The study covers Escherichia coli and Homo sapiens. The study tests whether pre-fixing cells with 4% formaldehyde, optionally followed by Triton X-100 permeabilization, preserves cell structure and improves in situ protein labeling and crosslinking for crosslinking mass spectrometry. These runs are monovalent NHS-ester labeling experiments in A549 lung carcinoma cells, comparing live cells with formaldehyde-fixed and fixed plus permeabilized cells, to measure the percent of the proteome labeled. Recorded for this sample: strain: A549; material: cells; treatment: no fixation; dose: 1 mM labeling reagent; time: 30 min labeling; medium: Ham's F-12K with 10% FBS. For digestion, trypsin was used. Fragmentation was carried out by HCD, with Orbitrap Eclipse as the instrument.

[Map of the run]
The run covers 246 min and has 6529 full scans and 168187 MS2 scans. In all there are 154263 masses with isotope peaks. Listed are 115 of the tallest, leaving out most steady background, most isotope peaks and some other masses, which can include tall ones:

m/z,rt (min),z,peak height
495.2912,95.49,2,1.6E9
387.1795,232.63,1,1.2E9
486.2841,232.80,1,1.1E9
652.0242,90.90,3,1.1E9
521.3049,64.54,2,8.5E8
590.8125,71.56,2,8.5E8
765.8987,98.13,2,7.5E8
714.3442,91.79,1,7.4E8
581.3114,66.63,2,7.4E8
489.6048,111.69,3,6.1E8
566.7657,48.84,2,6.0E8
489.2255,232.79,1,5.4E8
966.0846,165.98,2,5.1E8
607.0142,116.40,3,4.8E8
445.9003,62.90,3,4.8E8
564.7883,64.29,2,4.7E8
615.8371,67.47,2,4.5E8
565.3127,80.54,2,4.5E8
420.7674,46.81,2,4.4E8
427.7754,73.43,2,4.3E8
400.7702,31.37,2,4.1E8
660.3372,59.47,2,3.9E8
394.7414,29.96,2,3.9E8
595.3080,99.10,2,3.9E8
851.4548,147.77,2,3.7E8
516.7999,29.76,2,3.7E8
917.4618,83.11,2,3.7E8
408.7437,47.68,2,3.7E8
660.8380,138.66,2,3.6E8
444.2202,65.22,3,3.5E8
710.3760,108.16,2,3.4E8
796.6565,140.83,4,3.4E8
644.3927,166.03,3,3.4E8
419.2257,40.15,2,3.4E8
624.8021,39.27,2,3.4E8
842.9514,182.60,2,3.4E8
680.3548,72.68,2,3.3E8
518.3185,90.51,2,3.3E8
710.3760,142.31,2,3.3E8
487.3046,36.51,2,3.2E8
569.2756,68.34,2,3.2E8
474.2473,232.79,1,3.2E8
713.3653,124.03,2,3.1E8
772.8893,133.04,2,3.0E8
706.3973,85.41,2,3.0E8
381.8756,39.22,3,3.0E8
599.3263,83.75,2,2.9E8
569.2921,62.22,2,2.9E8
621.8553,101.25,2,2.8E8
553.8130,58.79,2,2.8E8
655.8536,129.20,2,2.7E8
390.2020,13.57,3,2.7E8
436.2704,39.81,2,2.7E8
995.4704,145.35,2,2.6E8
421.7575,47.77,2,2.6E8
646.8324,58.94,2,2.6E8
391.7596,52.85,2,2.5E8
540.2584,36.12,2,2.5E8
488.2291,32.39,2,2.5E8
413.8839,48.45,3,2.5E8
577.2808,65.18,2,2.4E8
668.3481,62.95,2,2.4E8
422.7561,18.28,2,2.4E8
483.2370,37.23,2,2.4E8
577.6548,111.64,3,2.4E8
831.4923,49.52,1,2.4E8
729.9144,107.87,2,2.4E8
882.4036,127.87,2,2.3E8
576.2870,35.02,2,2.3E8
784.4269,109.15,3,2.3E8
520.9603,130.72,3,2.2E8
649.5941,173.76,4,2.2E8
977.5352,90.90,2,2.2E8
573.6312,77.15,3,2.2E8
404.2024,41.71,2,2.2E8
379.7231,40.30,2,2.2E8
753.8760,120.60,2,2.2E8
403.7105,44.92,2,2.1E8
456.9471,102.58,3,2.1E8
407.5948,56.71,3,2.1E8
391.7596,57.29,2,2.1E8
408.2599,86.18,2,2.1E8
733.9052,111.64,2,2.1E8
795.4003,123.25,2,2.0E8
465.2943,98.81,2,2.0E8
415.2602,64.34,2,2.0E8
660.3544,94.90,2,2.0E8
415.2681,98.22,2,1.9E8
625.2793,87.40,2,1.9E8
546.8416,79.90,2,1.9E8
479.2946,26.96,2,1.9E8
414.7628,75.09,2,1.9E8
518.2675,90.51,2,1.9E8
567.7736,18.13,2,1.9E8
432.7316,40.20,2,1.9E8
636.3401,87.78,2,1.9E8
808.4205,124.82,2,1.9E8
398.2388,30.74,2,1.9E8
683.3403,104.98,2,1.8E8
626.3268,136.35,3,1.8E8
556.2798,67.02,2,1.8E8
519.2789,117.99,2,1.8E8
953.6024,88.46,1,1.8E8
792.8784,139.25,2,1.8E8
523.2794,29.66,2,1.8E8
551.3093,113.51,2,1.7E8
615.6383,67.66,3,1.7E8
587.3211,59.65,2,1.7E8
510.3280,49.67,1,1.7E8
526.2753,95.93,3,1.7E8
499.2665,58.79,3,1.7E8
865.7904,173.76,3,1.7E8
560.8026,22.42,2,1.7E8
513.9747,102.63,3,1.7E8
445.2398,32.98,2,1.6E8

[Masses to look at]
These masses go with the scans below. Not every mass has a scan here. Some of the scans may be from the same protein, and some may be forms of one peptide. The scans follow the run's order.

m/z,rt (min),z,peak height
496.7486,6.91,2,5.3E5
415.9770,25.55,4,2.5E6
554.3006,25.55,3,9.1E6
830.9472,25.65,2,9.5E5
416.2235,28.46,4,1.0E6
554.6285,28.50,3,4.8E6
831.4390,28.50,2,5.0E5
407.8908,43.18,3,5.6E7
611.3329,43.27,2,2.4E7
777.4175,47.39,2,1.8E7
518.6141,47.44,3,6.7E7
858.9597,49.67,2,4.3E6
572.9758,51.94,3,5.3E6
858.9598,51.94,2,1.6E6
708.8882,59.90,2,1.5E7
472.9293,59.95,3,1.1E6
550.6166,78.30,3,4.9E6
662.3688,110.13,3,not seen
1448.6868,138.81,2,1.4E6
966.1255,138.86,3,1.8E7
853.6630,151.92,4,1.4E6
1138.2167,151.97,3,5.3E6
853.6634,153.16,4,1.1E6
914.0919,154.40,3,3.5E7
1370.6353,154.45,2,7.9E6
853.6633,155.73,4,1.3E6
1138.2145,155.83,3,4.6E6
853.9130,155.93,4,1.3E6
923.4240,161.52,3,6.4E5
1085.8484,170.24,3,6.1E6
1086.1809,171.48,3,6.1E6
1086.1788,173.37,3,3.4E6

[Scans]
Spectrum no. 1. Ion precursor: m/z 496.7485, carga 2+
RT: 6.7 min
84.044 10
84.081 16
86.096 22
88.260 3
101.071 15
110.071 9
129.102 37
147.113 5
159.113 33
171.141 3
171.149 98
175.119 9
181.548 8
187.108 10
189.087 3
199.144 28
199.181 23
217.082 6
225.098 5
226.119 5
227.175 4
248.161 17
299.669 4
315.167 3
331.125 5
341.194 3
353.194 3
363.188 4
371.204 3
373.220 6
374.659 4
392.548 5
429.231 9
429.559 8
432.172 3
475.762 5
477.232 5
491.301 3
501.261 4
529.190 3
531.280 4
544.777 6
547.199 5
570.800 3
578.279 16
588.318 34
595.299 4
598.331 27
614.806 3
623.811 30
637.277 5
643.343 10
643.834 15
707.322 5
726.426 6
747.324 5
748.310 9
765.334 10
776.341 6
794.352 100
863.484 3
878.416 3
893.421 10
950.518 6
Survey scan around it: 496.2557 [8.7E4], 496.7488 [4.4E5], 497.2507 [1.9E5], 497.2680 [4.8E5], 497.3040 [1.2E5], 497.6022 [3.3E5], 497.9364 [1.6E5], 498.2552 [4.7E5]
What each peak is: y1+ +K 147.113, y2+ +T 248.161, y3+ +D 363.188, y4+ +N 477.232, y5+ +T 578.279, y6+ +E 707.322, y7+ +S 794.352, y8+ +V 893.421, b2+ +VV 199.144, y1-H2O+ 129.102, y7-H2O+ 776.341, a2+ 171.149, internal TND 331.125, internal SETN 432.172, imm(E-H2O) 84.044, imm(K-NH3) 84.081
Candidate sequences:
#1 VVSETNDTK [very strong]
Protein: Keratin, type I cytoskeletal 18 (KRT18, P05783) (or a close relative)
Probable co-eluting peptide: SVQPQSHKPQPTR (3+), giving y1+ 175.119, b2+ 187.108, b3+ 315.167, y3+ 373.220, y5+ 598.331, y6+ 726.426, y7+ 863.484, y8+ 950.518

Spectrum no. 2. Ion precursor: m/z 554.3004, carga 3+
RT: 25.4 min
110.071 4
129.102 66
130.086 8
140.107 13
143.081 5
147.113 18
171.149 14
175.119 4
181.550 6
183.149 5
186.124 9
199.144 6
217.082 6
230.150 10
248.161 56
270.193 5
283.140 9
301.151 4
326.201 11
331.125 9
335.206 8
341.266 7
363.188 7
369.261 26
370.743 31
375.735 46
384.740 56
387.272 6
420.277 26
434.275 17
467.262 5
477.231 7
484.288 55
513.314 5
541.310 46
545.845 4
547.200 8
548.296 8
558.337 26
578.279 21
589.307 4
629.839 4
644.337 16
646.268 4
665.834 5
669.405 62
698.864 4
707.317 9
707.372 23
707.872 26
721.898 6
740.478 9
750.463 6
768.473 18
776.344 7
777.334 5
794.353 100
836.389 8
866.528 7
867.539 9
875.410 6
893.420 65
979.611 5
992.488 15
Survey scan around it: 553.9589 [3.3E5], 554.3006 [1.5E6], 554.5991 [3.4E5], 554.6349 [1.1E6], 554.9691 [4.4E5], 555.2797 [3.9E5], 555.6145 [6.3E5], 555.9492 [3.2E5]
Compared with scan 1, the neutral mass is about 668.40 Da heavier. Recurring here: that scan's y1+, y2+, y3+, y4+, y5+, y6+, y7+ and y8+. Shifted by that mass: scan 1's b2+ to 867.539 (b8+ here).
What each peak is: y1+ +K 147.113, y2+ +T 248.161, y3+ +D 363.188, y4+ +N 477.231, y5+ +T 578.279, y6+ +E 707.317, y7+ +S 794.353, y8+ +V 893.420, y9+ +V 992.488, y11++ +GK 589.307, b2+ +RI 270.193, b3+ +V 369.261, b4+ +D 484.288, b5+ +G 541.310, b6+ +K 669.405, b6++ 335.206, b7+ +V 768.473, b7++ 384.740, b8+ +V 867.539, b8++ 434.275, b13++ 707.372, y1-H2O+ 129.102, y1-NH3+ 130.086, y2-H2O+ 230.150, y7-H2O+ 776.344, y7-NH3+ 777.334, y8-H2O+ 875.410, b4-NH3+ 467.262, b6-H2O++ 326.201, b7-H2O+ 750.463, b7-H2O++ 375.735, b13-NH3++ 698.864, a3+ 341.266, a5+ 513.314, a7+ 740.478, p-H2O+++ 548.296, internal VV-CO 171.149, internal GK 186.124, internal VV 199.144, internal SE 217.082, internal DGK 301.151, internal TND 331.125, b13++ isotope 707.872
Candidate sequences:
#1 RIVDGKVVSETNDTK [very strong]
Protein: Keratin, type I cytoskeletal 18 (KRT18, P05783) (or a close relative)

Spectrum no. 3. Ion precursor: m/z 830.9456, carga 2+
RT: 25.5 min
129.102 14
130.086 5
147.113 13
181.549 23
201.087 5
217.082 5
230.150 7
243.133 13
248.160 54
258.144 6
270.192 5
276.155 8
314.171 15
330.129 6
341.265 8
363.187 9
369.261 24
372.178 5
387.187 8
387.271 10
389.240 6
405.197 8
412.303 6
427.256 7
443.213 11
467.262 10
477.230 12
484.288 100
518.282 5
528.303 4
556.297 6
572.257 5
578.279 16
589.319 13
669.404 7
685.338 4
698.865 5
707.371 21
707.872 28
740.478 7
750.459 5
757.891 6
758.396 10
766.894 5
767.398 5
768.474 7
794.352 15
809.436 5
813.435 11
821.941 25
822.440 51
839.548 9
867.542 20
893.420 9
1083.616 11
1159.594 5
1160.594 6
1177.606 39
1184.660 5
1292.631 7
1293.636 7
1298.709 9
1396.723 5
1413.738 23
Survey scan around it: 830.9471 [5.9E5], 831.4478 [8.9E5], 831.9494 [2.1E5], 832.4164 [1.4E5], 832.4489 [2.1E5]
Same neutral mass as scan 2, at another charge and at about the same time. Shared peaks include that scan's b13++, y1+, y2+, y3+, y4+, y5+, y7+ and y8+.
What each peak is: y1+ +K 147.113, y2+ +T 248.160, y3+ +D 363.187, y4+ +N 477.230, y5+ +T 578.279, y7+ +SE 794.352, y8+ +V 893.420, y11+ +GKV 1177.606, y12+ +D 1292.631, b2+ +RI 270.192, b3+ +V 369.261, b4+ +D 484.288, b6+ +GK 669.404, b7+ +V 768.474, b8+ +V 867.542, b10+ +SE 1083.616, b11+ +T 1184.660, b12+ +N 1298.709, b13+ +D 1413.738, b13++ 707.371, b14++ +T 757.891, y1-H2O+ 129.102, y1-NH3+ 130.086, y2-H2O+ 230.150, y11-H2O+ 1159.594, b4-NH3+ 467.262, b7-H2O+ 750.459, a3+ 341.265, a7+ 740.478, a8+ 839.548, p-H2O++ 821.941, p-NH3++ 822.440, internal SE 217.082, b13++ isotope 707.872, b14++ isotope 758.396, y11-H2O+ isotope 1160.594, y12+ isotope 1293.636
Candidate sequences:
#1 RIVDGKVVSETNDTK [very strong]
Protein: Keratin, type I cytoskeletal 18 (KRT18, P05783) (or a close relative)

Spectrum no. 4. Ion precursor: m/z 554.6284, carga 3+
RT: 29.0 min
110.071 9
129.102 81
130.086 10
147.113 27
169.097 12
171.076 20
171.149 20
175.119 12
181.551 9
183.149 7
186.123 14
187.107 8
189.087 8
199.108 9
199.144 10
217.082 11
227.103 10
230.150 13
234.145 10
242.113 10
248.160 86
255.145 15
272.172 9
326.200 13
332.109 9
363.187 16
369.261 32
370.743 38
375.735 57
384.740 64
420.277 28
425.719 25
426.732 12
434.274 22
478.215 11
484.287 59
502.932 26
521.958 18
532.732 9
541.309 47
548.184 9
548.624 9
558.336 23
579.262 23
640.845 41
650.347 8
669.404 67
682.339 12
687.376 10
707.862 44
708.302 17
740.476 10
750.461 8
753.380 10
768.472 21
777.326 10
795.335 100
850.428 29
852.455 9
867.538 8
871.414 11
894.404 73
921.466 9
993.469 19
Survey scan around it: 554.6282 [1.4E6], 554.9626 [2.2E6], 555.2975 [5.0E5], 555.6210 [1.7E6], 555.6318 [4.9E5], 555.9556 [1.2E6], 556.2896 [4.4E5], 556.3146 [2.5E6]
Against scan 2, the neutral mass is about 0.98 Da heavier. Recurring here: scan 2's b6+, b7+, b7++, b8+, b8++, y1+, y2+ and y3+. Moved by the same mass, divided by the ion's charge: that scan's b13++ to 707.862, y4+ to 478.215, y5+ to 579.262, y6+ to 708.302, y7+ to 795.335.
What each peak is: y1+ +K 147.113, y2+ +T 248.160, y3+ +D 363.187, y4+ +N(deam) 478.215, y5+ +T 579.262, y6+ +E 708.302, y7+ +S 795.335, y8+ +V 894.404, y9+ +V 993.469, b3+ +RIV 369.261, b4+ +D 484.287, b5+ +G 541.309, b6+ +K 669.404, b7+ +V 768.472, b7++ 384.740, b8+ +V 867.538, b8++ 434.274, b12++ 650.347, b13++ +D 707.862, y1-H2O+ 129.102, y1-NH3+ 130.086, y2-H2O+ 230.150, y7-H2O+ 777.326, b6-H2O++ 326.200, b7-H2O+ 750.461, b7-H2O++ 375.735, a7+ 740.476, p-H2O+++ 548.624, internal VS-H2O 169.097, internal VV-CO 171.149, internal GK 186.123, internal VS 187.107, internal SE-CO 189.087, internal VV 199.144, internal SE 217.082, internal TN(deam)D 332.109
Candidate sequences:
#1 RIVDGKVVSETN(deam)DTK [very strong]
Protein: Keratin, type I cytoskeletal 18 (KRT18, P05783) (or a close relative)

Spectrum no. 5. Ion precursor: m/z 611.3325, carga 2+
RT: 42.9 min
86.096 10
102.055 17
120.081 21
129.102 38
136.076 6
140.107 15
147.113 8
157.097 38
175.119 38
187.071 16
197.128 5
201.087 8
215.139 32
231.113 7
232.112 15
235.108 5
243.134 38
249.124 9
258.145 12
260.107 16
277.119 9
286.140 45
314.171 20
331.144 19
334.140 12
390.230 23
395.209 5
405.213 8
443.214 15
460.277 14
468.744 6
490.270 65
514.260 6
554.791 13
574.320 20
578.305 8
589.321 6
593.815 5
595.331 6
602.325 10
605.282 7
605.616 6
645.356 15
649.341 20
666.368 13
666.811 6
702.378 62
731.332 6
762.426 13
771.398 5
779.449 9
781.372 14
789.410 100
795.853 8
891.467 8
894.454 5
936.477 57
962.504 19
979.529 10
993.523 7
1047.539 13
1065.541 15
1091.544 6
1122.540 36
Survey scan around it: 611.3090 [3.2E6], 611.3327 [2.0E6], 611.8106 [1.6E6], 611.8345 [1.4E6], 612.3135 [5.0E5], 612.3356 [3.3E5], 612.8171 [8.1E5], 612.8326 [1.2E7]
What each peak is: y1+ +R 175.119, y4+ +TYR 595.331, y5+ +A 666.368, y6+ +I 779.449, y6++ 390.230, y8+ +AE 979.529, y8++ 490.270, y9++ +E 554.791, b2+ +LE 243.134, b3+ +A 314.171, b4+ +E 443.214, b9+ 1047.539, y4-NH3+ 578.305, y5-NH3+ 649.341, y6-NH3+ 762.426, y7-NH3+ 891.467, y8-NH3+ 962.504, y9-NH3+ 1091.544, a2+ 215.139, p-H2O++ 602.325, imm(L/I) 86.096, imm(E) 102.055, imm(Y) 136.076
Candidate sequences:
#1 LEAEIATYRR [very strong]
Protein: Keratin, type I cytoskeletal 18 (KRT18, P05783) (or a close relative)

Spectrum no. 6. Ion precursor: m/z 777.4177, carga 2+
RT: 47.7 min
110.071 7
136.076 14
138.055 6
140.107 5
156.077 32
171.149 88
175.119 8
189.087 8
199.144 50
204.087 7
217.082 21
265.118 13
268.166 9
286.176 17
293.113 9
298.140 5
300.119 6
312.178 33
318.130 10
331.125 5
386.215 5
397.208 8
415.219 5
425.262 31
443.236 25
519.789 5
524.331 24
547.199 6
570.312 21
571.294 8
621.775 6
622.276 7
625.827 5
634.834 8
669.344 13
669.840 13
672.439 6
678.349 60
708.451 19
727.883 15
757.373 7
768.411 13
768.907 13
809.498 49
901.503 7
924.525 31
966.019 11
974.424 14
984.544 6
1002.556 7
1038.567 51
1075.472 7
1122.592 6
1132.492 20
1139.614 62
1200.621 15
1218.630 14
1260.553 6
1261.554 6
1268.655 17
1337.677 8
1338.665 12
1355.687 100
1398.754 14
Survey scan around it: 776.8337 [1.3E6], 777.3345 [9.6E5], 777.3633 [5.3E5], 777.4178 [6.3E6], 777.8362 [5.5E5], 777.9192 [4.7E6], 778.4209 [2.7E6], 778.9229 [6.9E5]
Relative to scan 1, the neutral mass is about 561.34 Da heavier. Shared peaks include that scan's b2+. Shifted by that mass: scan 1's y1+ to 708.451 (y5+ here), y2+ to 809.498 (y6+ here), y3+ to 924.525 (y7+ here), y4+ to 1038.567 (y8+ here), y5+ to 1139.614 (y9+ here).
What each peak is: y1+ +H 156.077, y2+ +R 312.178, y3+ +L 425.262, y4+ +V 524.331, y5+ +K(prop) 708.451, y6+ +T 809.498, y7+ +D 924.525, y8+ +N 1038.567, y8++ 519.789, y9+ +T 1139.614, y9++ 570.312, y10+ +E 1268.655, y10++ 634.834, y11+ +S 1355.687, y11++ 678.349, y12++ +V 727.883, b2+ +VV 199.144, b3+ +S 286.176, b4+ +E 415.219, b12+ 1398.754, y9-NH3+ 1122.592, y10-H2O++ 625.827, y11-H2O+ 1337.677, y11-NH3+ 1338.665, y11-H2O++ 669.344, y11-NH3++ 669.840, b3-H2O+ 268.166, b4-H2O+ 397.208, a2+ 171.149, p-H2O++ 768.411, p-NH3++ 768.907, internal SE-CO 189.087, internal SE 217.082, internal SET-H2O 300.119, internal SET 318.130, internal TND 331.125, imm(H) 110.071
Candidate sequences:
#1 VVSETNDTK(prop)VLRH [strong]
Protein: Keratin, type I cytoskeletal 18 (KRT18, P05783) (or a close relative)

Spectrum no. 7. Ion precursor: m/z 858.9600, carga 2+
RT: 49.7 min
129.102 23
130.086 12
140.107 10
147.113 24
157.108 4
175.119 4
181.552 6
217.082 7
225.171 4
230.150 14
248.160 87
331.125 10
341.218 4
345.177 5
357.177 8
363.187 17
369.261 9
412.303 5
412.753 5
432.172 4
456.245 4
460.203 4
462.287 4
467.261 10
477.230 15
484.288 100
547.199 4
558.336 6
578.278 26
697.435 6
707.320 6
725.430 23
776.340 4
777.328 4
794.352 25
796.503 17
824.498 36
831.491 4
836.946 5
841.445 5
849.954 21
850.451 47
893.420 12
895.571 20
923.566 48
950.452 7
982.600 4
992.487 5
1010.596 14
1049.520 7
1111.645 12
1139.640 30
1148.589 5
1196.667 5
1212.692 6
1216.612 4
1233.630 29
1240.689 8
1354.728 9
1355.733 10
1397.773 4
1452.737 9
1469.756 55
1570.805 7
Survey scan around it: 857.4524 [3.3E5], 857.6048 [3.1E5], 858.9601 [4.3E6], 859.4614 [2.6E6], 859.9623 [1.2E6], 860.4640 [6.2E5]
Relative to scan 2, the neutral mass is about 56.03 Da heavier. Shared peaks include that scan's y2+, y3+, y4+, y5+, y6+, y7+, y8+ and y9+. Shifted by that mass, divided by the ion's charge: scan 2's b6+ to 725.430, b7+ to 824.498, b7++ to 412.753, b8+ to 923.566, b8++ to 462.287.
What each peak is: y1+ +K 147.113, y2+ +T 248.160, y3+ +D 363.187, y4+ +N 477.230, y5+ +T 578.278, y6+ +E 707.320, y7+ +S 794.352, y8+ +V 893.420, y9+ +V 992.487, y11+ +GK(prop) 1233.630, b3+ +RIV 369.261, b4+ +D 484.288, b6+ +GK(prop) 725.430, b7+ +V 824.498, b7++ 412.753, b8+ +V 923.566, b8++ 462.287, b9+ +S 1010.596, b10+ +E 1139.640, b11+ +T 1240.689, b12+ +N 1354.728, b13+ +D 1469.756, b14+ +T 1570.805, y1-H2O+ 129.102, y1-NH3+ 130.086, y2-H2O+ 230.150, y3-H2O+ 345.177, y4-NH3+ 460.203, y7-H2O+ 776.340, y7-NH3+ 777.328, y11-NH3+ 1216.612, b4-NH3+ 467.261, b13-NH3+ 1452.737, a6+ 697.435, a7+ 796.503, a8+ 895.571, a9+ 982.600, a10+ 1111.645, a11+ 1212.692, p-H2O++ 849.954, p-NH3++ 850.451, internal SE 217.082, internal TND 331.125, internal GK(prop)V 341.218, internal DGK(prop) 357.177, internal SETN 432.172, internal VDGK(prop) 456.245, b12+ isotope 1355.733
Candidate sequences:
#1 RIVDGK(prop)VVSETNDTK [strong]
Protein: Keratin, type I cytoskeletal 18 (KRT18, P05783) (or a close relative)

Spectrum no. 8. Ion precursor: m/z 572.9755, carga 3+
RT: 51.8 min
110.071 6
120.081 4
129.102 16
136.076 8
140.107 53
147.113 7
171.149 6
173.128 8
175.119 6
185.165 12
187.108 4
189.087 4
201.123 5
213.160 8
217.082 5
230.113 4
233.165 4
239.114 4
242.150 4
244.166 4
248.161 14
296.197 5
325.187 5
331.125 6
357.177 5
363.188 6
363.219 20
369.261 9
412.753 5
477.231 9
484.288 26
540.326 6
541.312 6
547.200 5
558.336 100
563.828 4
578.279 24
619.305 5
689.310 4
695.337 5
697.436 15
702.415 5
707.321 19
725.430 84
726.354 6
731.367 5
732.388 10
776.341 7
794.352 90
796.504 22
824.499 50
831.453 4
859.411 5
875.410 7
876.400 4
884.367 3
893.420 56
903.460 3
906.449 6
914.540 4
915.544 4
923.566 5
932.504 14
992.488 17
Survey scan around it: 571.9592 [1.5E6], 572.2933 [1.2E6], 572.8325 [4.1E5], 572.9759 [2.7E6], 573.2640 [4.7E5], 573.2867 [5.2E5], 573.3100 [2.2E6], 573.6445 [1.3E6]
Same neutral mass as scan 7, at another charge, but 2 min later. Recurring here: scan 7's y2+, y3+, y4+, y5+, y6+, y7+, y8+ and y9+.
What each peak is: y1+ +K 147.113, y2+ +T 248.161, y3+ +D 363.188, y4+ +N 477.231, y5+ +T 578.279, y6+ +E 707.321, y7+ +S 794.352, y8+ +V 893.420, y9+ +V 992.488, b3+ +RIV 369.261, b4+ +D 484.288, b5+ +G 541.312, b6+ +K(prop) 725.430, b6++ 363.219, b7+ +V 824.499, b7++ 412.753, b8+ +V 923.566, y1-H2O+ 129.102, y4-H2O++ 230.113, y6-H2O+ 689.310, y7-H2O+ 776.341, y8-H2O+ 875.410, y8-NH3+ 876.400, a6+ 697.436, a7+ 796.504, internal IV-CO 185.165, internal VS 187.108, internal SE-CO 189.087, internal IV 213.160, internal SE 217.082, internal GK(prop) 242.150, internal TND 331.125, internal DGK(prop) 357.177
Candidate sequences:
#1 RIVDGK(prop)VVSETNDTK [strong]
Protein: Keratin, type I cytoskeletal 18 (KRT18, P05783) (or a close relative)

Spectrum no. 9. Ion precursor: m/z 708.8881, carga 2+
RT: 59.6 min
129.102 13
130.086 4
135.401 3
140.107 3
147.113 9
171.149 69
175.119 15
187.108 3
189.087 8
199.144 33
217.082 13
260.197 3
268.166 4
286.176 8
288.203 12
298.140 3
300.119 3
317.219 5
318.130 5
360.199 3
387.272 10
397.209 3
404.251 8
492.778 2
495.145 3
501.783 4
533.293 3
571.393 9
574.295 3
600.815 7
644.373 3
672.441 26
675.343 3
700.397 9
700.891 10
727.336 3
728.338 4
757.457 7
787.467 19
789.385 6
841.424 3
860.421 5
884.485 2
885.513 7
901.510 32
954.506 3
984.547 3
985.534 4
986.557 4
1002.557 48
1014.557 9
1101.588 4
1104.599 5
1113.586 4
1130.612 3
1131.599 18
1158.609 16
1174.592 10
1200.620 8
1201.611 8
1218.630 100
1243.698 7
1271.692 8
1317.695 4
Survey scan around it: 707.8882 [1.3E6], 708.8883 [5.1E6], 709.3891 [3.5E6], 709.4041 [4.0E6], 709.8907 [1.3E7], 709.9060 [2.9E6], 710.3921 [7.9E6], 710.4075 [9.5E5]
Relative to scan 6, the neutral mass is about 137.06 Da lighter. Shared peaks include scan 6's b2+ and b3+. Shifted by that mass: that scan's y2+ to 175.119 (y1+ here), y3+ to 288.203 (y2+ here), y4+ to 387.272 (y3+ here), y5+ to 571.393 (y4+ here), y6+ to 672.441 (y5+ here).
What each peak is: y1+ +R 175.119, y2+ +L 288.203, y3+ +V 387.272, y4+ +K(prop) 571.393, y5+ +T 672.441, y6+ +D 787.467, y7+ +N 901.510, y8+ +T 1002.557, y8++ 501.783, y9+ +E 1131.599, y10+ +S 1218.630, y11+ +V 1317.695, b2+ +VV 199.144, b3+ +S 286.176, y7-NH3+ 884.485, y8-H2O+ 984.547, y8-NH3+ 985.534, y8-H2O++ 492.778, y9-H2O+ 1113.586, y10-H2O+ 1200.620, y10-NH3+ 1201.611, y10-H2O++ 600.815, b3-H2O+ 268.166, b4-H2O+ 397.209, a2+ 171.149, internal VS 187.108, internal SE-CO 189.087, internal SE 217.082, internal SET-H2O 300.119, internal SET 318.130
Candidate sequences:
#1 VVSETNDTK(prop)VLR [strong]
Protein: Keratin, type I cytoskeletal 18 (KRT18, P05783) (or a close relative)

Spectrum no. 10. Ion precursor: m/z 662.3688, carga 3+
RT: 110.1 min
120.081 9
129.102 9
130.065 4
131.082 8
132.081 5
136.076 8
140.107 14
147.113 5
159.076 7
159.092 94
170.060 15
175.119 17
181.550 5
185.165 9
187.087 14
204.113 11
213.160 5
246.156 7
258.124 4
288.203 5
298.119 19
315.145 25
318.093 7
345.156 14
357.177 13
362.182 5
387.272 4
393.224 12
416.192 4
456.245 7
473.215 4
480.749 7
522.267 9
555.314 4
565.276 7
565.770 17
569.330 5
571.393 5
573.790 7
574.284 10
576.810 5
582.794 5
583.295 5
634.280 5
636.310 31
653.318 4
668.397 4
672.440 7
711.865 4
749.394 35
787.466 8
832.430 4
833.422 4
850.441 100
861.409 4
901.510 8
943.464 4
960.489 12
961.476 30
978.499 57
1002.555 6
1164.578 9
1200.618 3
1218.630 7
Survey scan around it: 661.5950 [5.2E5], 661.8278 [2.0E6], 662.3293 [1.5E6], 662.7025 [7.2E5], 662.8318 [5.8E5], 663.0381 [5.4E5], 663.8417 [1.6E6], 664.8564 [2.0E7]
What each peak is: y1+ +R 175.119, y2+ +L 288.203, y3+ +V 387.272, y4+ +K(prop) 571.393, y5+ +T 672.440, y6+ +D 787.466, y7+ +N 901.510, y8+ +T 1002.555, y10+ +SE 1218.630, b2+ +IV 213.160, b5+ +DGK(prop) 569.330, b6+ +V 668.397, y10-H2O+ 1200.618, a2+ 185.165
Candidate sequences:
#1 IVDGK(prop)VVSETNDTK(prop)VLR [weak]
Protein: Keratin, type I cytoskeletal 18 (KRT18, P05783) (or a close relative), if the peptide is right

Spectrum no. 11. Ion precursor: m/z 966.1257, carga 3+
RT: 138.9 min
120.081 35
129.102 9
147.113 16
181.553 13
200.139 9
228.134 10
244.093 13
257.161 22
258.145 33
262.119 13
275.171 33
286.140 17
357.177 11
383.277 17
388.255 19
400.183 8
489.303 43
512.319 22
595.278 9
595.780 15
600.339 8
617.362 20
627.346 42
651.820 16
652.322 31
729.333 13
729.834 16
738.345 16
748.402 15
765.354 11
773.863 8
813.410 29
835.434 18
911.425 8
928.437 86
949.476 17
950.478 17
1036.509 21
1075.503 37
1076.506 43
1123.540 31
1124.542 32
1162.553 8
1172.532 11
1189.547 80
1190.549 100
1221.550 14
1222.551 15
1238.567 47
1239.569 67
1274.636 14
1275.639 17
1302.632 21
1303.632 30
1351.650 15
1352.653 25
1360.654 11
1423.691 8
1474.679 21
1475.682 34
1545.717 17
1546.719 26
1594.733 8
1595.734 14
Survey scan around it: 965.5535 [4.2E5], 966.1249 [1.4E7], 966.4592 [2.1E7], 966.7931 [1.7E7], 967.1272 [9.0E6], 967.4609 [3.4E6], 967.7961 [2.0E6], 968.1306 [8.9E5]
What each peak is: y1+ +K 147.113, y2+ +Q 275.171, y3+ +I 388.255, y4+ +T 489.303, y5+ +Q 617.362, y6+ +M 748.402, y7+ +S 835.434, y8+ +N 949.476, y9+ +S 1036.509, y10+ +S 1123.540, y11+ +D 1238.567, y12+ +L 1351.650, y15+ +GDA 1594.733, b3+ +RLL 383.277, b4+ +E 512.319, b5+ +D 627.346, b7+ +GE 813.410, b8+ +D 928.437, b9+ +F 1075.503, b10+ +N 1189.547, b10++ 595.278, b11+ +L 1302.632, b11++ 651.820, b13+ +GD 1474.679, b14+ +A 1545.717, y1-H2O+ 129.102, y2-H2O+ 257.161, y2-NH3+ 258.145, y5-NH3+ 600.339, y11-NH3+ 1221.550, b10-NH3+ 1172.532, b13-NH3++ 729.333, a11+ 1274.636, internal NL-CO 200.139, internal NL 228.134, internal GDA 244.093, internal FN 262.119, internal LGD 286.140, internal LGDA 357.177, internal NLGD 400.183, imm(F) 120.081, b13-NH3++ isotope 729.834, y8+ isotope 950.478, b9+ isotope 1076.506, y10+ isotope 1124.542, b10+ isotope 1190.549, y11-NH3+ isotope 1222.551, y11+ isotope 1239.569, a11+ isotope 1275.639, b11+ isotope 1303.632, y12+ isotope 1352.653, b13+ isotope 1475.682, b14+ isotope 1546.719, y15+ isotope 1595.734
Candidate sequences:
#1 RLLEDGEDFNLGDALDSSNSMQTIQK [very strong]
Protein: Keratin, type I cytoskeletal 18 (KRT18, P05783) (or a close relative)

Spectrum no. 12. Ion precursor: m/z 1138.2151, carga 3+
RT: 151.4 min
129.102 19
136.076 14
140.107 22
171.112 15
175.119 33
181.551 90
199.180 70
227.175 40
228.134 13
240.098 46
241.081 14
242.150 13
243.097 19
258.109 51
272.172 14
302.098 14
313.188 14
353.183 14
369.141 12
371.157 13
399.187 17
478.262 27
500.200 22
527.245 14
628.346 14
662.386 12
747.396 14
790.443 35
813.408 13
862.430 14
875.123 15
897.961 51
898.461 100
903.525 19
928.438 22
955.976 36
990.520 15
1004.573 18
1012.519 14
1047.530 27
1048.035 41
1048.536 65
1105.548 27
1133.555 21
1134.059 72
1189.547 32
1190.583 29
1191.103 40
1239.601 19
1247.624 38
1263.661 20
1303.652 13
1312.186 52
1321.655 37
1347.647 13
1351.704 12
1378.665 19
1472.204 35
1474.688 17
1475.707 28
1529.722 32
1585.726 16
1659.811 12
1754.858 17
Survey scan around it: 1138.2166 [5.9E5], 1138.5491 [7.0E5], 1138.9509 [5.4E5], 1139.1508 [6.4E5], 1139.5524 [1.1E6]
What each peak is: y1+ +R 175.119, y15++ 898.461, y16++ +D 955.976, y17++ +L 1012.519, y18++ +A 1048.035, y19++ +D 1105.548, y20++ +G 1134.059, y22++ +NL 1247.624, y24++ +DF 1378.665, b2+ +LL 227.175, a2+ 199.180, internal EDG 302.098, y18++ isotope 1048.536
Candidate sequences:
#1 LLEDGEDFNLGDALDSSNSMQTIQK(cam)TTTRR [very weak]
Protein: Keratin, type I cytoskeletal 18 (KRT18, P05783) (or a close relative), if the peptide is right

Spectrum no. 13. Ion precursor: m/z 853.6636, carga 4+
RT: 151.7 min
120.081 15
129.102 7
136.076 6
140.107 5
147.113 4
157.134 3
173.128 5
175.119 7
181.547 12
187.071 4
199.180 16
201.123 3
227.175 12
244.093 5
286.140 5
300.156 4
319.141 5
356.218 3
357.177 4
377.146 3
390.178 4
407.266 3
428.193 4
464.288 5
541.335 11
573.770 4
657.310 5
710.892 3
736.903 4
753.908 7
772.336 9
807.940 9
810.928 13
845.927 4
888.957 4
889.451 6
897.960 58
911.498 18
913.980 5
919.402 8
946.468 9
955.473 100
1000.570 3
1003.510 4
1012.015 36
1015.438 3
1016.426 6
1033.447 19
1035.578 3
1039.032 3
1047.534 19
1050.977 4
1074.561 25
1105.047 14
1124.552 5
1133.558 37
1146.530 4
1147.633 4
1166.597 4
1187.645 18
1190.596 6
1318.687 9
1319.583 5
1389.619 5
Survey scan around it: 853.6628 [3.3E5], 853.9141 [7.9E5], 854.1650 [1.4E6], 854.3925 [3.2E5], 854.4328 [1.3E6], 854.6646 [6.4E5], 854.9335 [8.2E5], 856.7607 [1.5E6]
What each peak is: y1+ +R 175.119, y12++ 753.908, y13++ +N 810.928, y15++ +SS 897.960, y16++ +D 955.473, y17++ +L 1012.015, y18++ +A 1047.534, y19++ +D 1105.047, y20++ +G 1133.558, b2+ +LL 227.175, b3+ +E 356.218, b6+ +DGE 657.310, b7+ +D 772.336, b8+ +F 919.402, b9+ +N 1033.447, b10+ +L 1146.530, b13+ +GDA 1389.619, y14-NH3++ 845.927, y15-H2O++ 888.957, y15-NH3++ 889.451, y16-H2O++ 946.468, y17-NH3++ 1003.510, y20-H2O++ 1124.552, b9-H2O+ 1015.438, b9-NH3+ 1016.426, a2+ 199.180, internal GE 187.071, internal GDA 244.093, internal LGD 286.140, internal DAL 300.156, internal LGDA 357.177, internal DFN 377.146, imm(F) 120.081
Candidate sequences:
#1 LLEDGEDFNLGDALDSSNSMQTIQK(prop)TTTRR [moderate]
Protein: Keratin, type I cytoskeletal 18 (KRT18, P05783) (or a close relative), if the peptide is right

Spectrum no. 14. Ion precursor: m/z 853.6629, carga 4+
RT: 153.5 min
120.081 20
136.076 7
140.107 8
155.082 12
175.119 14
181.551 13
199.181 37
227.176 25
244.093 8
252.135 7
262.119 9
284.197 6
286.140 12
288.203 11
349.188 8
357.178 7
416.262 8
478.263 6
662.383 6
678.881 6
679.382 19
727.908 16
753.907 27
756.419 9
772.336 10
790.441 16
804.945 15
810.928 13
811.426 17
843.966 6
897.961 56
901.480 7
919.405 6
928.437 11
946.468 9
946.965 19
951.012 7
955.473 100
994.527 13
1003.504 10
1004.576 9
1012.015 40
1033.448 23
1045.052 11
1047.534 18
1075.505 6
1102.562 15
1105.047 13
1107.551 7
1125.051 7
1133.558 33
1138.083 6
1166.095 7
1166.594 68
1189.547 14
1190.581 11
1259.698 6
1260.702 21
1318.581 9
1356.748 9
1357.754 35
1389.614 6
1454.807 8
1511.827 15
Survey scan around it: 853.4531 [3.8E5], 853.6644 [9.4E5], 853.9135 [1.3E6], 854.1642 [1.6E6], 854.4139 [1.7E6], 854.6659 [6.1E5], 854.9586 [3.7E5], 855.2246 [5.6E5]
What each peak is: y1+ +R 175.119, y12++ 753.907, y13++ +N 810.928, y15++ +SS 897.961, y16++ +D 955.473, y17++ +L 1012.015, y18++ +A 1047.534, y19++ +D 1105.047, y20++ +G 1133.558, b2+ +LL 227.176, b7+ 772.336, b8+ +F 919.405, b9+ +N 1033.448, b12+ +LGD 1318.581, b13+ +A 1389.614, y16-H2O++ 946.468, y16-NH3++ 946.965, y17-NH3++ 1003.504, y20-NH3++ 1125.051, a2+ 199.181, internal GDA 244.093, internal FN 262.119, internal LGD 286.140, internal LGDA 357.178, imm(F) 120.081, y13++ isotope 811.426
Candidate sequences:
#1 LLEDGEDFNLGDALDSSNSMQTIQK(prop)TTTRR [very weak]
Protein: Keratin, type I cytoskeletal 18 (KRT18, P05783) (or a close relative), if the peptide is right

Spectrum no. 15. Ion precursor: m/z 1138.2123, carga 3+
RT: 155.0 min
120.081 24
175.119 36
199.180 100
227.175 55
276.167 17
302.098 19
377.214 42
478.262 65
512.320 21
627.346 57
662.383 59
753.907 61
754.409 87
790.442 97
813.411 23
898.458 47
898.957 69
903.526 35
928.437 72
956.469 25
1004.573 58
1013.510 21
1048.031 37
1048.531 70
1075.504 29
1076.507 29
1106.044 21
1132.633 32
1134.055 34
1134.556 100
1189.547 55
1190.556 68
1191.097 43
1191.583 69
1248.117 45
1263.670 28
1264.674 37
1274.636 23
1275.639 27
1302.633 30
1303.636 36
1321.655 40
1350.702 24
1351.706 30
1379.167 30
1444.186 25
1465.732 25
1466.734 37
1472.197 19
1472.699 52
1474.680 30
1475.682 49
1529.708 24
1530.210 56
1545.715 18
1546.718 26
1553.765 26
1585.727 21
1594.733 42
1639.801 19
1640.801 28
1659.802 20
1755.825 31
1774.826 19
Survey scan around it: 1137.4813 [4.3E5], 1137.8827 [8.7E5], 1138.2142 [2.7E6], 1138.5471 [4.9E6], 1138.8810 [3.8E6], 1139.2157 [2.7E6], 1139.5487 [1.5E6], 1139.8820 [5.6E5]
Against scan 11, the neutral mass is about 516.26 Da heavier. Recurring here: that scan's b5+, b7+, b8+, b9+, b10+, b11+, b13+ and b14+. Shifted by that mass: that scan's y6+ to 1264.674 (y10+ here), y7+ to 1351.706 (y11+ here), y8+ to 1465.732 (y12+ here), y10+ to 1639.801 (y14+ here).
What each peak is: y1+ +R 175.119, y2+ +T 276.167, y3+ +T 377.214, y4+ +T 478.262, y10+ 1264.674, y11+ +S 1351.706, y12+ +N 1465.732, y14+ +SS 1639.801, b4+ 512.320, b5+ +D 627.346, b7+ +GE 813.411, b8+ +D 928.437, b9+ +F 1075.504, b10+ +N 1189.547, b11+ +L 1302.633, b13+ +GD 1474.680, b14+ +A 1545.715, b15-H2O+ 1640.801, b16-H2O+ 1755.825, a11+ 1274.636, internal EDG 302.098, imm(F) 120.081, b9+ isotope 1076.507, b10+ isotope 1190.556, a11+ isotope 1275.639, b11+ isotope 1303.636, y12+ isotope 1466.734, b13+ isotope 1475.682, b14+ isotope 1546.718
Candidate sequences:
#1 RLLEDGEDFNLGDALDSSNSMQTIQK(cam)TTTR [moderate]
Protein: Keratin, type I cytoskeletal 18 (KRT18, P05783) (or a close relative), if the peptide is right

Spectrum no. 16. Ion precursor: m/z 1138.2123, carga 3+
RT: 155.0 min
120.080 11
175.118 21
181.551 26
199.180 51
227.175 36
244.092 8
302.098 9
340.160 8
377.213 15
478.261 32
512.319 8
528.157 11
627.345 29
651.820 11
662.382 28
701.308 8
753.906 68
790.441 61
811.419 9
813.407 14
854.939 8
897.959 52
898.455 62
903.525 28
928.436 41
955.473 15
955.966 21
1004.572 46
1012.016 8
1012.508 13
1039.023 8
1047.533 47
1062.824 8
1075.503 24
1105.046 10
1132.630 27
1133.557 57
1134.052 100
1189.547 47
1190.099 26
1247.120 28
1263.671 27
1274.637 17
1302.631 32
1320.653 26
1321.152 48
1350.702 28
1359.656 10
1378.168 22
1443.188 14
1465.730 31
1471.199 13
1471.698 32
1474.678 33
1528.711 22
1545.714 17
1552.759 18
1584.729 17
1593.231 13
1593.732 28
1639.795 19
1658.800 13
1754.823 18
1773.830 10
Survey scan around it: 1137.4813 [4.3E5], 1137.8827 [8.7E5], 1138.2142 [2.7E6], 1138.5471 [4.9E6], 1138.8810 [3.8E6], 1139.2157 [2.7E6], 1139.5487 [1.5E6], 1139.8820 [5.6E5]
Compared with scan 11, this peptide measures about 516.26 Da heavier. Shared peaks include that scan's b7+, b8+, b9+, b10+, b11+, b11++, b13+ and b14+. Moved by the same mass: scan 11's y8+ to 1465.730 (y12+ here), y9+ to 1552.759 (y13+ here), y10+ to 1639.795 (y14+ here), y11+ to 1754.823 (y15+ here).
What each peak is: y1+ +R 175.118, y3+ +TT 377.213, y4+ +T 478.261, y12+ 1465.730, y13+ +S 1552.759, y14+ +S 1639.795, y15+ +D 1754.823, b4+ 512.319, b5+ +D 627.345, b7+ +GE 813.407, b8+ +D 928.436, b9+ +F 1075.503, b10+ +N 1189.547, b11+ +L 1302.631, b11++ 651.820, b12+ +G 1359.656, b13+ +D 1474.678, b14+ +A 1545.714, b15+ +L 1658.800, b16+ +D 1773.830, a11+ 1274.637, internal GDA 244.092, internal EDG 302.098, imm(F) 120.080
Candidate sequences:
#1 RLLEDGEDFNLGDALDSSNSMQTIQK(cam)TTTR [weak]
#2 RLLEDGEDFNLGDALDSSNSM(cam)QTIQKTTTR [very weak]
Protein: Keratin, type I cytoskeletal 18 (KRT18, P05783) (or a close relative), if the peptide is right

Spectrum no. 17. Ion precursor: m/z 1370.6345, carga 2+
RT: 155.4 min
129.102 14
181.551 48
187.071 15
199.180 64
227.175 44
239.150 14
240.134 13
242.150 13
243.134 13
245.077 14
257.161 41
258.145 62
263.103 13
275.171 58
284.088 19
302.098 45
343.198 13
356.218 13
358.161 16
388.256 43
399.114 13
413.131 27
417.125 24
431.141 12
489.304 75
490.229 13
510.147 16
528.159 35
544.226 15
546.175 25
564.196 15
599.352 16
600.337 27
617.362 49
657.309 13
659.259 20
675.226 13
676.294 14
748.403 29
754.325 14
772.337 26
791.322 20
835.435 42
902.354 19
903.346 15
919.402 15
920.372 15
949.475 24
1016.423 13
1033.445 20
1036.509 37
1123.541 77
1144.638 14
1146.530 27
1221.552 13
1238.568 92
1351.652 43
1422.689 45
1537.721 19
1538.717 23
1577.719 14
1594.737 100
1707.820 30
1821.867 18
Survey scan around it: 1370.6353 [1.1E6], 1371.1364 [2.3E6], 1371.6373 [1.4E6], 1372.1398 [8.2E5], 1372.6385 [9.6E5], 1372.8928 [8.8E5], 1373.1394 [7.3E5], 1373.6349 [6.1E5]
Against scan 11, this peptide measures about 156.10 Da lighter. The peaks in common include scan 11's y6+, y7+, y8+, y9+, y10+, y11+, y12+ and y15+. Moved by the same mass: that scan's b3+ to 227.175 (b2+ here), b4+ to 356.218 (b3+ here), b7+ to 657.309 (b6+ here), b8+ to 772.337 (b7+ here), b9+ to 919.402 (b8+ here).
What each peak is: y2+ +QK 275.171, y3+ +I 388.256, y4+ +T 489.304, y5+ +Q 617.362, y6+ +M 748.403, y7+ +S 835.435, y8+ +N 949.475, y9+ +S 1036.509, y10+ +S 1123.541, y11+ +D 1238.568, y12+ +L 1351.652, y13+ +A 1422.689, y14+ +D 1537.721, y15+ +G 1594.737, y16+ +L 1707.820, y17+ +N 1821.867, b2+ +LL 227.175, b3+ +E 356.218, b6+ +DGE 657.309, b7+ +D 772.337, b8+ +F 919.402, b9+ +N 1033.445, b10+ +L 1146.530, y1-H2O+ 129.102, y2-H2O+ 257.161, y2-NH3+ 258.145, y5-H2O+ 599.352, y5-NH3+ 600.337, y11-NH3+ 1221.552, y15-NH3+ 1577.719, b7-H2O+ 754.325, b9-NH3+ 1016.423, a2+ 199.180, internal GE 187.071, internal IQ 242.150, internal LE 243.134, internal ED 245.077, internal DF 263.103, internal EDG-H2O 284.088, internal EDG 302.098, internal QTI 343.198, internal LED 358.161, internal DGED 417.125, internal EDGE 431.141, internal DFNL 490.229, y14+ isotope 1538.717
Candidate sequences:
#1 LLEDGEDFNLGDALDSSNSMQTIQK [very strong]
Protein: Keratin, type I cytoskeletal 18 (KRT18, P05783) (or a close relative)

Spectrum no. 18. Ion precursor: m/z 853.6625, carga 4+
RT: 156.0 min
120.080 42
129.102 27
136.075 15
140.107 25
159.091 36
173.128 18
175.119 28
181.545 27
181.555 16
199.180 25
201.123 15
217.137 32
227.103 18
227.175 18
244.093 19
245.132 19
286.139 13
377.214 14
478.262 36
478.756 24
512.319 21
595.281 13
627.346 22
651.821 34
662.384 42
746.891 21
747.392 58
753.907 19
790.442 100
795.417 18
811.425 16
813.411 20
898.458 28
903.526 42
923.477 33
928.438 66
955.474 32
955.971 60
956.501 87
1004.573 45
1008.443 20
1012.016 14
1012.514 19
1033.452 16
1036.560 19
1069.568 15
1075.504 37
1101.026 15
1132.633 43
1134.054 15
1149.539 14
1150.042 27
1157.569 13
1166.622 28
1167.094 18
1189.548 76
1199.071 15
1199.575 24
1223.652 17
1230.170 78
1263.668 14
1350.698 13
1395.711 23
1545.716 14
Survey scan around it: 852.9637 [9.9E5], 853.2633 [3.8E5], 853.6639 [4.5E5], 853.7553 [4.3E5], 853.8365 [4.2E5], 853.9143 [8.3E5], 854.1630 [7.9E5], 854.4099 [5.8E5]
Relative to scan 11, this peptide measures about 515.27 Da heavier. Shared peaks include that scan's b5+, b7+, b8+, b9+, b10+, b10++, b11++ and b14+. Shifted by that mass: scan 11's y1+ to 662.384 (y5+ here), y2+ to 790.442 (y6+ here), y3+ to 903.526 (y7+ here), y4+ to 1004.573 (y8+ here), y5+ to 1132.633 (y9+ here).
What each peak is: y1+ +R 175.119, y3+ +TT 377.214, y4+ +T 478.262, y5+ +K(prop) 662.384, y6+ +Q 790.442, y7+ +I 903.526, y8+ +T 1004.573, y9+ +Q 1132.633, y10+ +M 1263.668, y11+ +S 1350.698, b4+ 512.319, b5+ +D 627.346, b7+ +GE 813.411, b8+ +D 928.438, b9+ +F 1075.504, b10+ +N 1189.548, b10++ 595.281, b11++ +L 651.821, b14+ +GDA 1545.716, internal GDA 244.093, internal LGD 286.139, imm(F) 120.080
Candidate sequences:
#1 RLLEDGEDFNLGDALDSSNSMQTIQK(prop)TTTR [strong]
Protein: Keratin, type I cytoskeletal 18 (KRT18, P05783) (or a close relative)

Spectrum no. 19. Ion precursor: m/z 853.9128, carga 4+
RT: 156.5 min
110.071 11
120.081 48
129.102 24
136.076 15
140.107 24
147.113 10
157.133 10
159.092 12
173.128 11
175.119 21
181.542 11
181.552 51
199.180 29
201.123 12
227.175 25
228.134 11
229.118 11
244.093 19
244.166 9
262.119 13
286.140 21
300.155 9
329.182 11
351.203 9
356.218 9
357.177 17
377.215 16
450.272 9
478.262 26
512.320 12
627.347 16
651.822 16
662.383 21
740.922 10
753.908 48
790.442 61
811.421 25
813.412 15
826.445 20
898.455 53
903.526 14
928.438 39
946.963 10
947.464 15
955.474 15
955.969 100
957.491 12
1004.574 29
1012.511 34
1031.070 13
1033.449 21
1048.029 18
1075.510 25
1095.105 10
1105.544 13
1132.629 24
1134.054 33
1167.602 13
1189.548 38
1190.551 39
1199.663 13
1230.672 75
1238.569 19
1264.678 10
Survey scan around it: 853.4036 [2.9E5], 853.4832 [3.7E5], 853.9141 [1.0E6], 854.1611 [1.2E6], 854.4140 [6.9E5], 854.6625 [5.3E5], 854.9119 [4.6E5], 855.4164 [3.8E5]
What each peak is: nothing assigned
Candidate sequences: unidentified

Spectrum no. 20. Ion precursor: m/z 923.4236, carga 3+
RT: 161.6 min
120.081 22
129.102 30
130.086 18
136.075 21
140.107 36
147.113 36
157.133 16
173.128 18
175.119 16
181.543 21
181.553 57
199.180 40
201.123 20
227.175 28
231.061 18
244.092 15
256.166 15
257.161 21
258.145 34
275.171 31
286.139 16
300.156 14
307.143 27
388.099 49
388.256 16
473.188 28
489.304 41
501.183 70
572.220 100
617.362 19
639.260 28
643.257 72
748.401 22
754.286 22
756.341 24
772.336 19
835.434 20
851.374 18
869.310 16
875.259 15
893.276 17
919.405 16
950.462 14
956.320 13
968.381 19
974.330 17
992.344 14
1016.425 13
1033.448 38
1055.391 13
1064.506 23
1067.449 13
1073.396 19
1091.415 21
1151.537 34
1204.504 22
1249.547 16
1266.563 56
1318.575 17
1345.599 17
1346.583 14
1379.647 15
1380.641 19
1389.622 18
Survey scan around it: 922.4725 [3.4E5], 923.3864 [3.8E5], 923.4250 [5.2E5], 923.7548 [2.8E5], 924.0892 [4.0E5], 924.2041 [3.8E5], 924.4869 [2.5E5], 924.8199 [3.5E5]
Against scan 17, the neutral mass is about 27.99 Da heavier. Shared peaks include scan 17's b8+, b9+, y2+, y3+, y4+, y5+, y6+ and y7+. Moved by the same mass: that scan's y9+ to 1064.506, y10+ to 1151.537, y11+ to 1266.563, y12+ to 1379.647.
What each peak is: y1+ +K 147.113, y2+ +Q 275.171, y3+ +I 388.256, y4+ +T 489.304, y5+ +Q 617.362, y6+ +M 748.401, y7+ +S 835.434, y9+ +S(fo)N 1064.506, y10+ +S 1151.537, y11+ +D 1266.563, y12+ +L 1379.647, b2+ +LL 227.175, b7+ 772.336, b8+ +F 919.405, b9+ +N 1033.448, b12+ +LGD 1318.575, b13+ +A 1389.622, y1-H2O+ 129.102, y1-NH3+ 130.086, y2-H2O+ 257.161, y2-NH3+ 258.145, y11-NH3+ 1249.547, b9-NH3+ 1016.425, a2+ 199.180, internal GDA 244.092, internal LGD 286.139, internal DAL 300.156, imm(F) 120.081, y12+ isotope 1380.641
Candidate sequences:
#1 LLEDGEDFNLGDALDSS(fo)NSMQTIQK [moderate]
Protein: Keratin, type I cytoskeletal 18 (KRT18, P05783) (or a close relative), if the peptide is right

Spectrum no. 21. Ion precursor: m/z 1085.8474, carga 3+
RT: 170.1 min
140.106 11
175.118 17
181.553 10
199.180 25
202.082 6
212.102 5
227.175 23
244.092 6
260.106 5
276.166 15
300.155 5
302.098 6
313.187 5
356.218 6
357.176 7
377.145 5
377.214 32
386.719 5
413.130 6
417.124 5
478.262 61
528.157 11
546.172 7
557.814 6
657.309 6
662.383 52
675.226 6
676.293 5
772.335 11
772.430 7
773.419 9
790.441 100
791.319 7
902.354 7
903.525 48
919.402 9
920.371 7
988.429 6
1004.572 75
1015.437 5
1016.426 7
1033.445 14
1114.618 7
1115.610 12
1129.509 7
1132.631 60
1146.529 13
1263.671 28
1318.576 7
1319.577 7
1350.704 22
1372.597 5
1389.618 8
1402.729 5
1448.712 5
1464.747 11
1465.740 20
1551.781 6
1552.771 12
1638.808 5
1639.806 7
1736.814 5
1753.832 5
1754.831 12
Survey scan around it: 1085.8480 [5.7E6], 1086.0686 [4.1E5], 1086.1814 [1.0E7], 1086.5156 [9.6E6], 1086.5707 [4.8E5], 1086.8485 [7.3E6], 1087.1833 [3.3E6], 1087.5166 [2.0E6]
Against scan 18, the neutral mass is about 156.10 Da lighter. Recurring here: that scan's y4+, y5+, y6+, y7+, y8+, y9+, y10+ and y11+. Shifted by that mass: that scan's b4+ to 356.218 (b3+ here), b7+ to 657.309 (b6+ here), b8+ to 772.335 (b7+ here), b9+ to 919.402 (b8+ here), b10+ to 1033.445 (b9+ here).
What each peak is: y1+ +R 175.118, y2+ +T 276.166, y3+ +T 377.214, y4+ +T 478.262, y5+ +K(prop) 662.383, y6+ +Q 790.441, y7+ +I 903.525, y8+ +T 1004.572, y9+ +Q 1132.631, y10+ +M 1263.671, y11+ +S 1350.704, y12+ +N 1464.747, y13+ +S 1551.781, y14+ +S 1638.808, y15+ +D 1753.832, b2+ +LL 227.175, b3+ +E 356.218, b6+ +DGE 657.309, b7+ +D 772.335, b8+ +F 919.402, b9+ +N 1033.445, b10+ +L 1146.529, b12+ +GD 1318.576, b13+ +A 1389.618, y6-H2O+ 772.430, y6-NH3+ 773.419, y6-H2O++ 386.719, y9-H2O+ 1114.618, y9-NH3+ 1115.610, y9-H2O++ 557.814, y15-NH3+ 1736.814, b9-H2O+ 1015.437, b9-NH3+ 1016.426, b10-NH3+ 1129.509, b13-NH3+ 1372.597, a2+ 199.180, internal SN 202.082, internal GDA 244.092, internal MQ 260.106, internal DAL 300.155, internal EDG 302.098, internal QK(prop) 313.187, internal LGDA 357.176, internal DFN 377.145, internal DGED 417.124, b12+ isotope 1319.577, y12+ isotope 1465.740, y14+ isotope 1639.806
Candidate sequences:
#1 LLEDGEDFNLGDALDSSNSMQTIQK(prop)TTTR [strong]
Protein: Keratin, type I cytoskeletal 18 (KRT18, P05783) (or a close relative)

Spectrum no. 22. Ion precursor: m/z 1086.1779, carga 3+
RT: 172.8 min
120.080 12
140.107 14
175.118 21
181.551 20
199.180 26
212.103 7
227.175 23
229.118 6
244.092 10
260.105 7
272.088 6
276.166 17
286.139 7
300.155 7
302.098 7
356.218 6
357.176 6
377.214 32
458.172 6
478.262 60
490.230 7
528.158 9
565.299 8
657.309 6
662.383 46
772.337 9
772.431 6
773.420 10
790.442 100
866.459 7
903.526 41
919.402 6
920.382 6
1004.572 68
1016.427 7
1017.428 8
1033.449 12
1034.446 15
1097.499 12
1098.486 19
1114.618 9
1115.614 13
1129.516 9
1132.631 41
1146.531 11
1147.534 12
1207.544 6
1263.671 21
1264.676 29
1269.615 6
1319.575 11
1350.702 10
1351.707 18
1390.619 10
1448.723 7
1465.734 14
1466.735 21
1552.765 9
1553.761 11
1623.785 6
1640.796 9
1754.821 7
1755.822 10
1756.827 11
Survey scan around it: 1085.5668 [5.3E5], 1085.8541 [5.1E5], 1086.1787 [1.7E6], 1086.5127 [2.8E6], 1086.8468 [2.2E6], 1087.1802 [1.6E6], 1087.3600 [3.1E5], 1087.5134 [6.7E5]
Compared with scan 21, this peptide measures about 0.99 Da heavier. Recurring here: that scan's b7+, b8+, b9+, b10+, y1+, y2+, y3+ and y4+. Moved by the same mass: scan 21's y10+ to 1264.676, y11+ to 1351.707, y12+ to 1465.734, y13+ to 1552.765, y15+ to 1754.821.
What each peak is: y1+ +R 175.118, y2+ +T 276.166, y3+ +T 377.214, y4+ +T 478.262, y10+ 1264.676, y11+ +S 1351.707, y12+ +N 1465.734, y13+ +S 1552.765, y15+ +DS 1754.821, b2+ +LL 227.175, b3+ +E 356.218, b6+ +DGE 657.309, b7+ +D 772.337, b8+ +F 919.402, b9+ +N 1033.449, b10+ +L 1146.531, y6-H2O+ 773.420, y9-H2O+ 1115.614, y12-NH3+ 1448.723, b9-NH3+ 1016.427, b10-NH3+ 1129.516, a2+ 199.180, internal GDA 244.092, internal LGD 286.139, internal DAL 300.155, internal EDG 302.098, internal LGDA 357.176, internal DFNL 490.230, imm(F) 120.080, b9-NH3+ isotope 1017.428, b10+ isotope 1147.534, y12+ isotope 1466.735, y13+ isotope 1553.761, y15+ isotope 1755.822, y15+ 2nd isotope 1756.827
Candidate sequences:
#1 LLEDGEDFNLGDALDSSNSMQTIQK(cam)TTTR [moderate]
Protein: Keratin, type I cytoskeletal 18 (KRT18, P05783) (or a close relative), if the peptide is right

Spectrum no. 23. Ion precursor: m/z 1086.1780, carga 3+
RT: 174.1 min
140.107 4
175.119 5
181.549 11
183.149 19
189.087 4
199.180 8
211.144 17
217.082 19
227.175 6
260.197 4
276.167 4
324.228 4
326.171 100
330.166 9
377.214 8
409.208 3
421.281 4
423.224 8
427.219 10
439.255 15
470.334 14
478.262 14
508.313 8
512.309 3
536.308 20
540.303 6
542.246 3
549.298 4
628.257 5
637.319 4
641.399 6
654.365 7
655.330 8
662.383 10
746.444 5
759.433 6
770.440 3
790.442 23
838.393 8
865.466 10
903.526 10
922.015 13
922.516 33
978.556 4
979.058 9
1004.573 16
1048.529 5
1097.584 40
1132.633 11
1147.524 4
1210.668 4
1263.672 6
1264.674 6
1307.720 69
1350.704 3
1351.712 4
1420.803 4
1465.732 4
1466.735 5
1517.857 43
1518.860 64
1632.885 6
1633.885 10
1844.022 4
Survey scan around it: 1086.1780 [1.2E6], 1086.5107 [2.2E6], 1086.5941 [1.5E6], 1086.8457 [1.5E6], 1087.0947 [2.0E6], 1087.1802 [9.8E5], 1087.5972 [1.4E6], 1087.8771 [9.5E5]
What each peak is: y1+ +R 175.119, y2+ +T 276.167, y3+ +T 377.214, y4+ +T 478.262, y10+ 1264.674, y11+ +S 1351.712, y12+ +N 1465.732, b2+ +LL 227.175, a2+ 199.180, y12+ isotope 1466.735
Candidate sequences:
#1 LLEDGEDFNLGDALDSSNSMQTIQK(cam)TTTR [very weak]
#2 LLEDGEDFNLGDALDSSNSM(cam)QTIQKTTTR [very weak]
Protein: Keratin, type I cytoskeletal 18 (KRT18, P05783) (or a close relative), if the peptide is right

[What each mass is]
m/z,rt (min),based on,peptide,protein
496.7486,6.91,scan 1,VVSETNDTK,KRT18 (or a close relative)
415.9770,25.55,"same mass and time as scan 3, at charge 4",RIVDGKVVSETNDTK,KRT18 (or a close relative)
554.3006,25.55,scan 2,RIVDGKVVSETNDTK,KRT18 (or a close relative)
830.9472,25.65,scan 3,RIVDGKVVSETNDTK,KRT18 (or a close relative)
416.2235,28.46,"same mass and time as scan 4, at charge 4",RIVDGKVVSETN(deam)DTK,KRT18 (or a close relative)
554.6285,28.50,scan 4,RIVDGKVVSETN(deam)DTK,KRT18 (or a close relative)
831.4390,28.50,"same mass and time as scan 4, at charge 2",RIVDGKVVSETN(deam)DTK,KRT18 (or a close relative)
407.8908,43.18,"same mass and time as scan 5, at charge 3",LEAEIATYRR,KRT18 (or a close relative)
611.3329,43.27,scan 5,LEAEIATYRR,KRT18 (or a close relative)
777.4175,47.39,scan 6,VVSETNDTK(prop)VLRH,KRT18 (or a close relative)
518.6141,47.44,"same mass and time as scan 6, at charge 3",VVSETNDTK(prop)VLRH,KRT18 (or a close relative)
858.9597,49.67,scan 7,RIVDGK(prop)VVSETNDTK,KRT18 (or a close relative)
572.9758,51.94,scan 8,RIVDGK(prop)VVSETNDTK,KRT18 (or a close relative)
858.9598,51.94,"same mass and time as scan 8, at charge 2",RIVDGK(prop)VVSETNDTK,KRT18 (or a close relative)
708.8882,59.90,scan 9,VVSETNDTK(prop)VLR,KRT18 (or a close relative)
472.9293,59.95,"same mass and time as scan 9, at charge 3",VVSETNDTK(prop)VLR,KRT18 (or a close relative)
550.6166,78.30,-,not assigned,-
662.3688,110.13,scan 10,IVDGK(prop)VVSETNDTK(prop)VLR (only a guess),"KRT18 (or a close relative), if the peptide is right"
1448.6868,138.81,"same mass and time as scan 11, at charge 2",RLLEDGEDFNLGDALDSSNSMQTIQK,KRT18 (or a close relative)
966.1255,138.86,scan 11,RLLEDGEDFNLGDALDSSNSMQTIQK,KRT18 (or a close relative)
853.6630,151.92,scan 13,LLEDGEDFNLGDALDSSNSMQTIQK(prop)TTTRR (uncertain),"KRT18 (or a close relative), if the peptide is right"
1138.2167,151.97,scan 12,LLEDGEDFNLGDALDSSNSMQTIQK(cam)TTTRR (only a guess),"KRT18 (or a close relative), if the peptide is right"
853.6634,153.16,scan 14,LLEDGEDFNLGDALDSSNSMQTIQK(prop)TTTRR (only a guess),"KRT18 (or a close relative), if the peptide is right"
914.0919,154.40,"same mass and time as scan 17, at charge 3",LLEDGEDFNLGDALDSSNSMQTIQK,KRT18 (or a close relative)
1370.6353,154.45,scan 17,LLEDGEDFNLGDALDSSNSMQTIQK,KRT18 (or a close relative)
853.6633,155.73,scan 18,RLLEDGEDFNLGDALDSSNSMQTIQK(prop)TTTR,KRT18 (or a close relative)
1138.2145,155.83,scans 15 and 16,RLLEDGEDFNLGDALDSSNSMQTIQK(cam)TTTR (uncertain),"KRT18 (or a close relative), if the peptide is right"
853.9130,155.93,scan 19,not assigned,-
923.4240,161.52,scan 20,LLEDGEDFNLGDALDSS(fo)NSMQTIQK (uncertain),"KRT18 (or a close relative), if the peptide is right"
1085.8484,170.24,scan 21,LLEDGEDFNLGDALDSSNSMQTIQK(prop)TTTR,KRT18 (or a close relative)
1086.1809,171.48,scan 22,LLEDGEDFNLGDALDSSNSMQTIQK(cam)TTTR (uncertain),"KRT18 (or a close relative), if the peptide is right"
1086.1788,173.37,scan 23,LLEDGEDFNLGDALDSSNSMQTIQK(cam)TTTR (only a guess),"KRT18 (or a close relative), if the peptide is right"

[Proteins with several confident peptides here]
- Scans 1, 2, 3, 4, 5, 6, 7, 8, 9, 11, 17, 18 and 21: 9 peptides of Keratin, type I cytoskeletal 18 (KRT18, P05783). These scans cover residues 373-430 of its 430 residues. Scans 10, 12, 13, 14, 15, 16, 20, 22 and 23 may belong here too.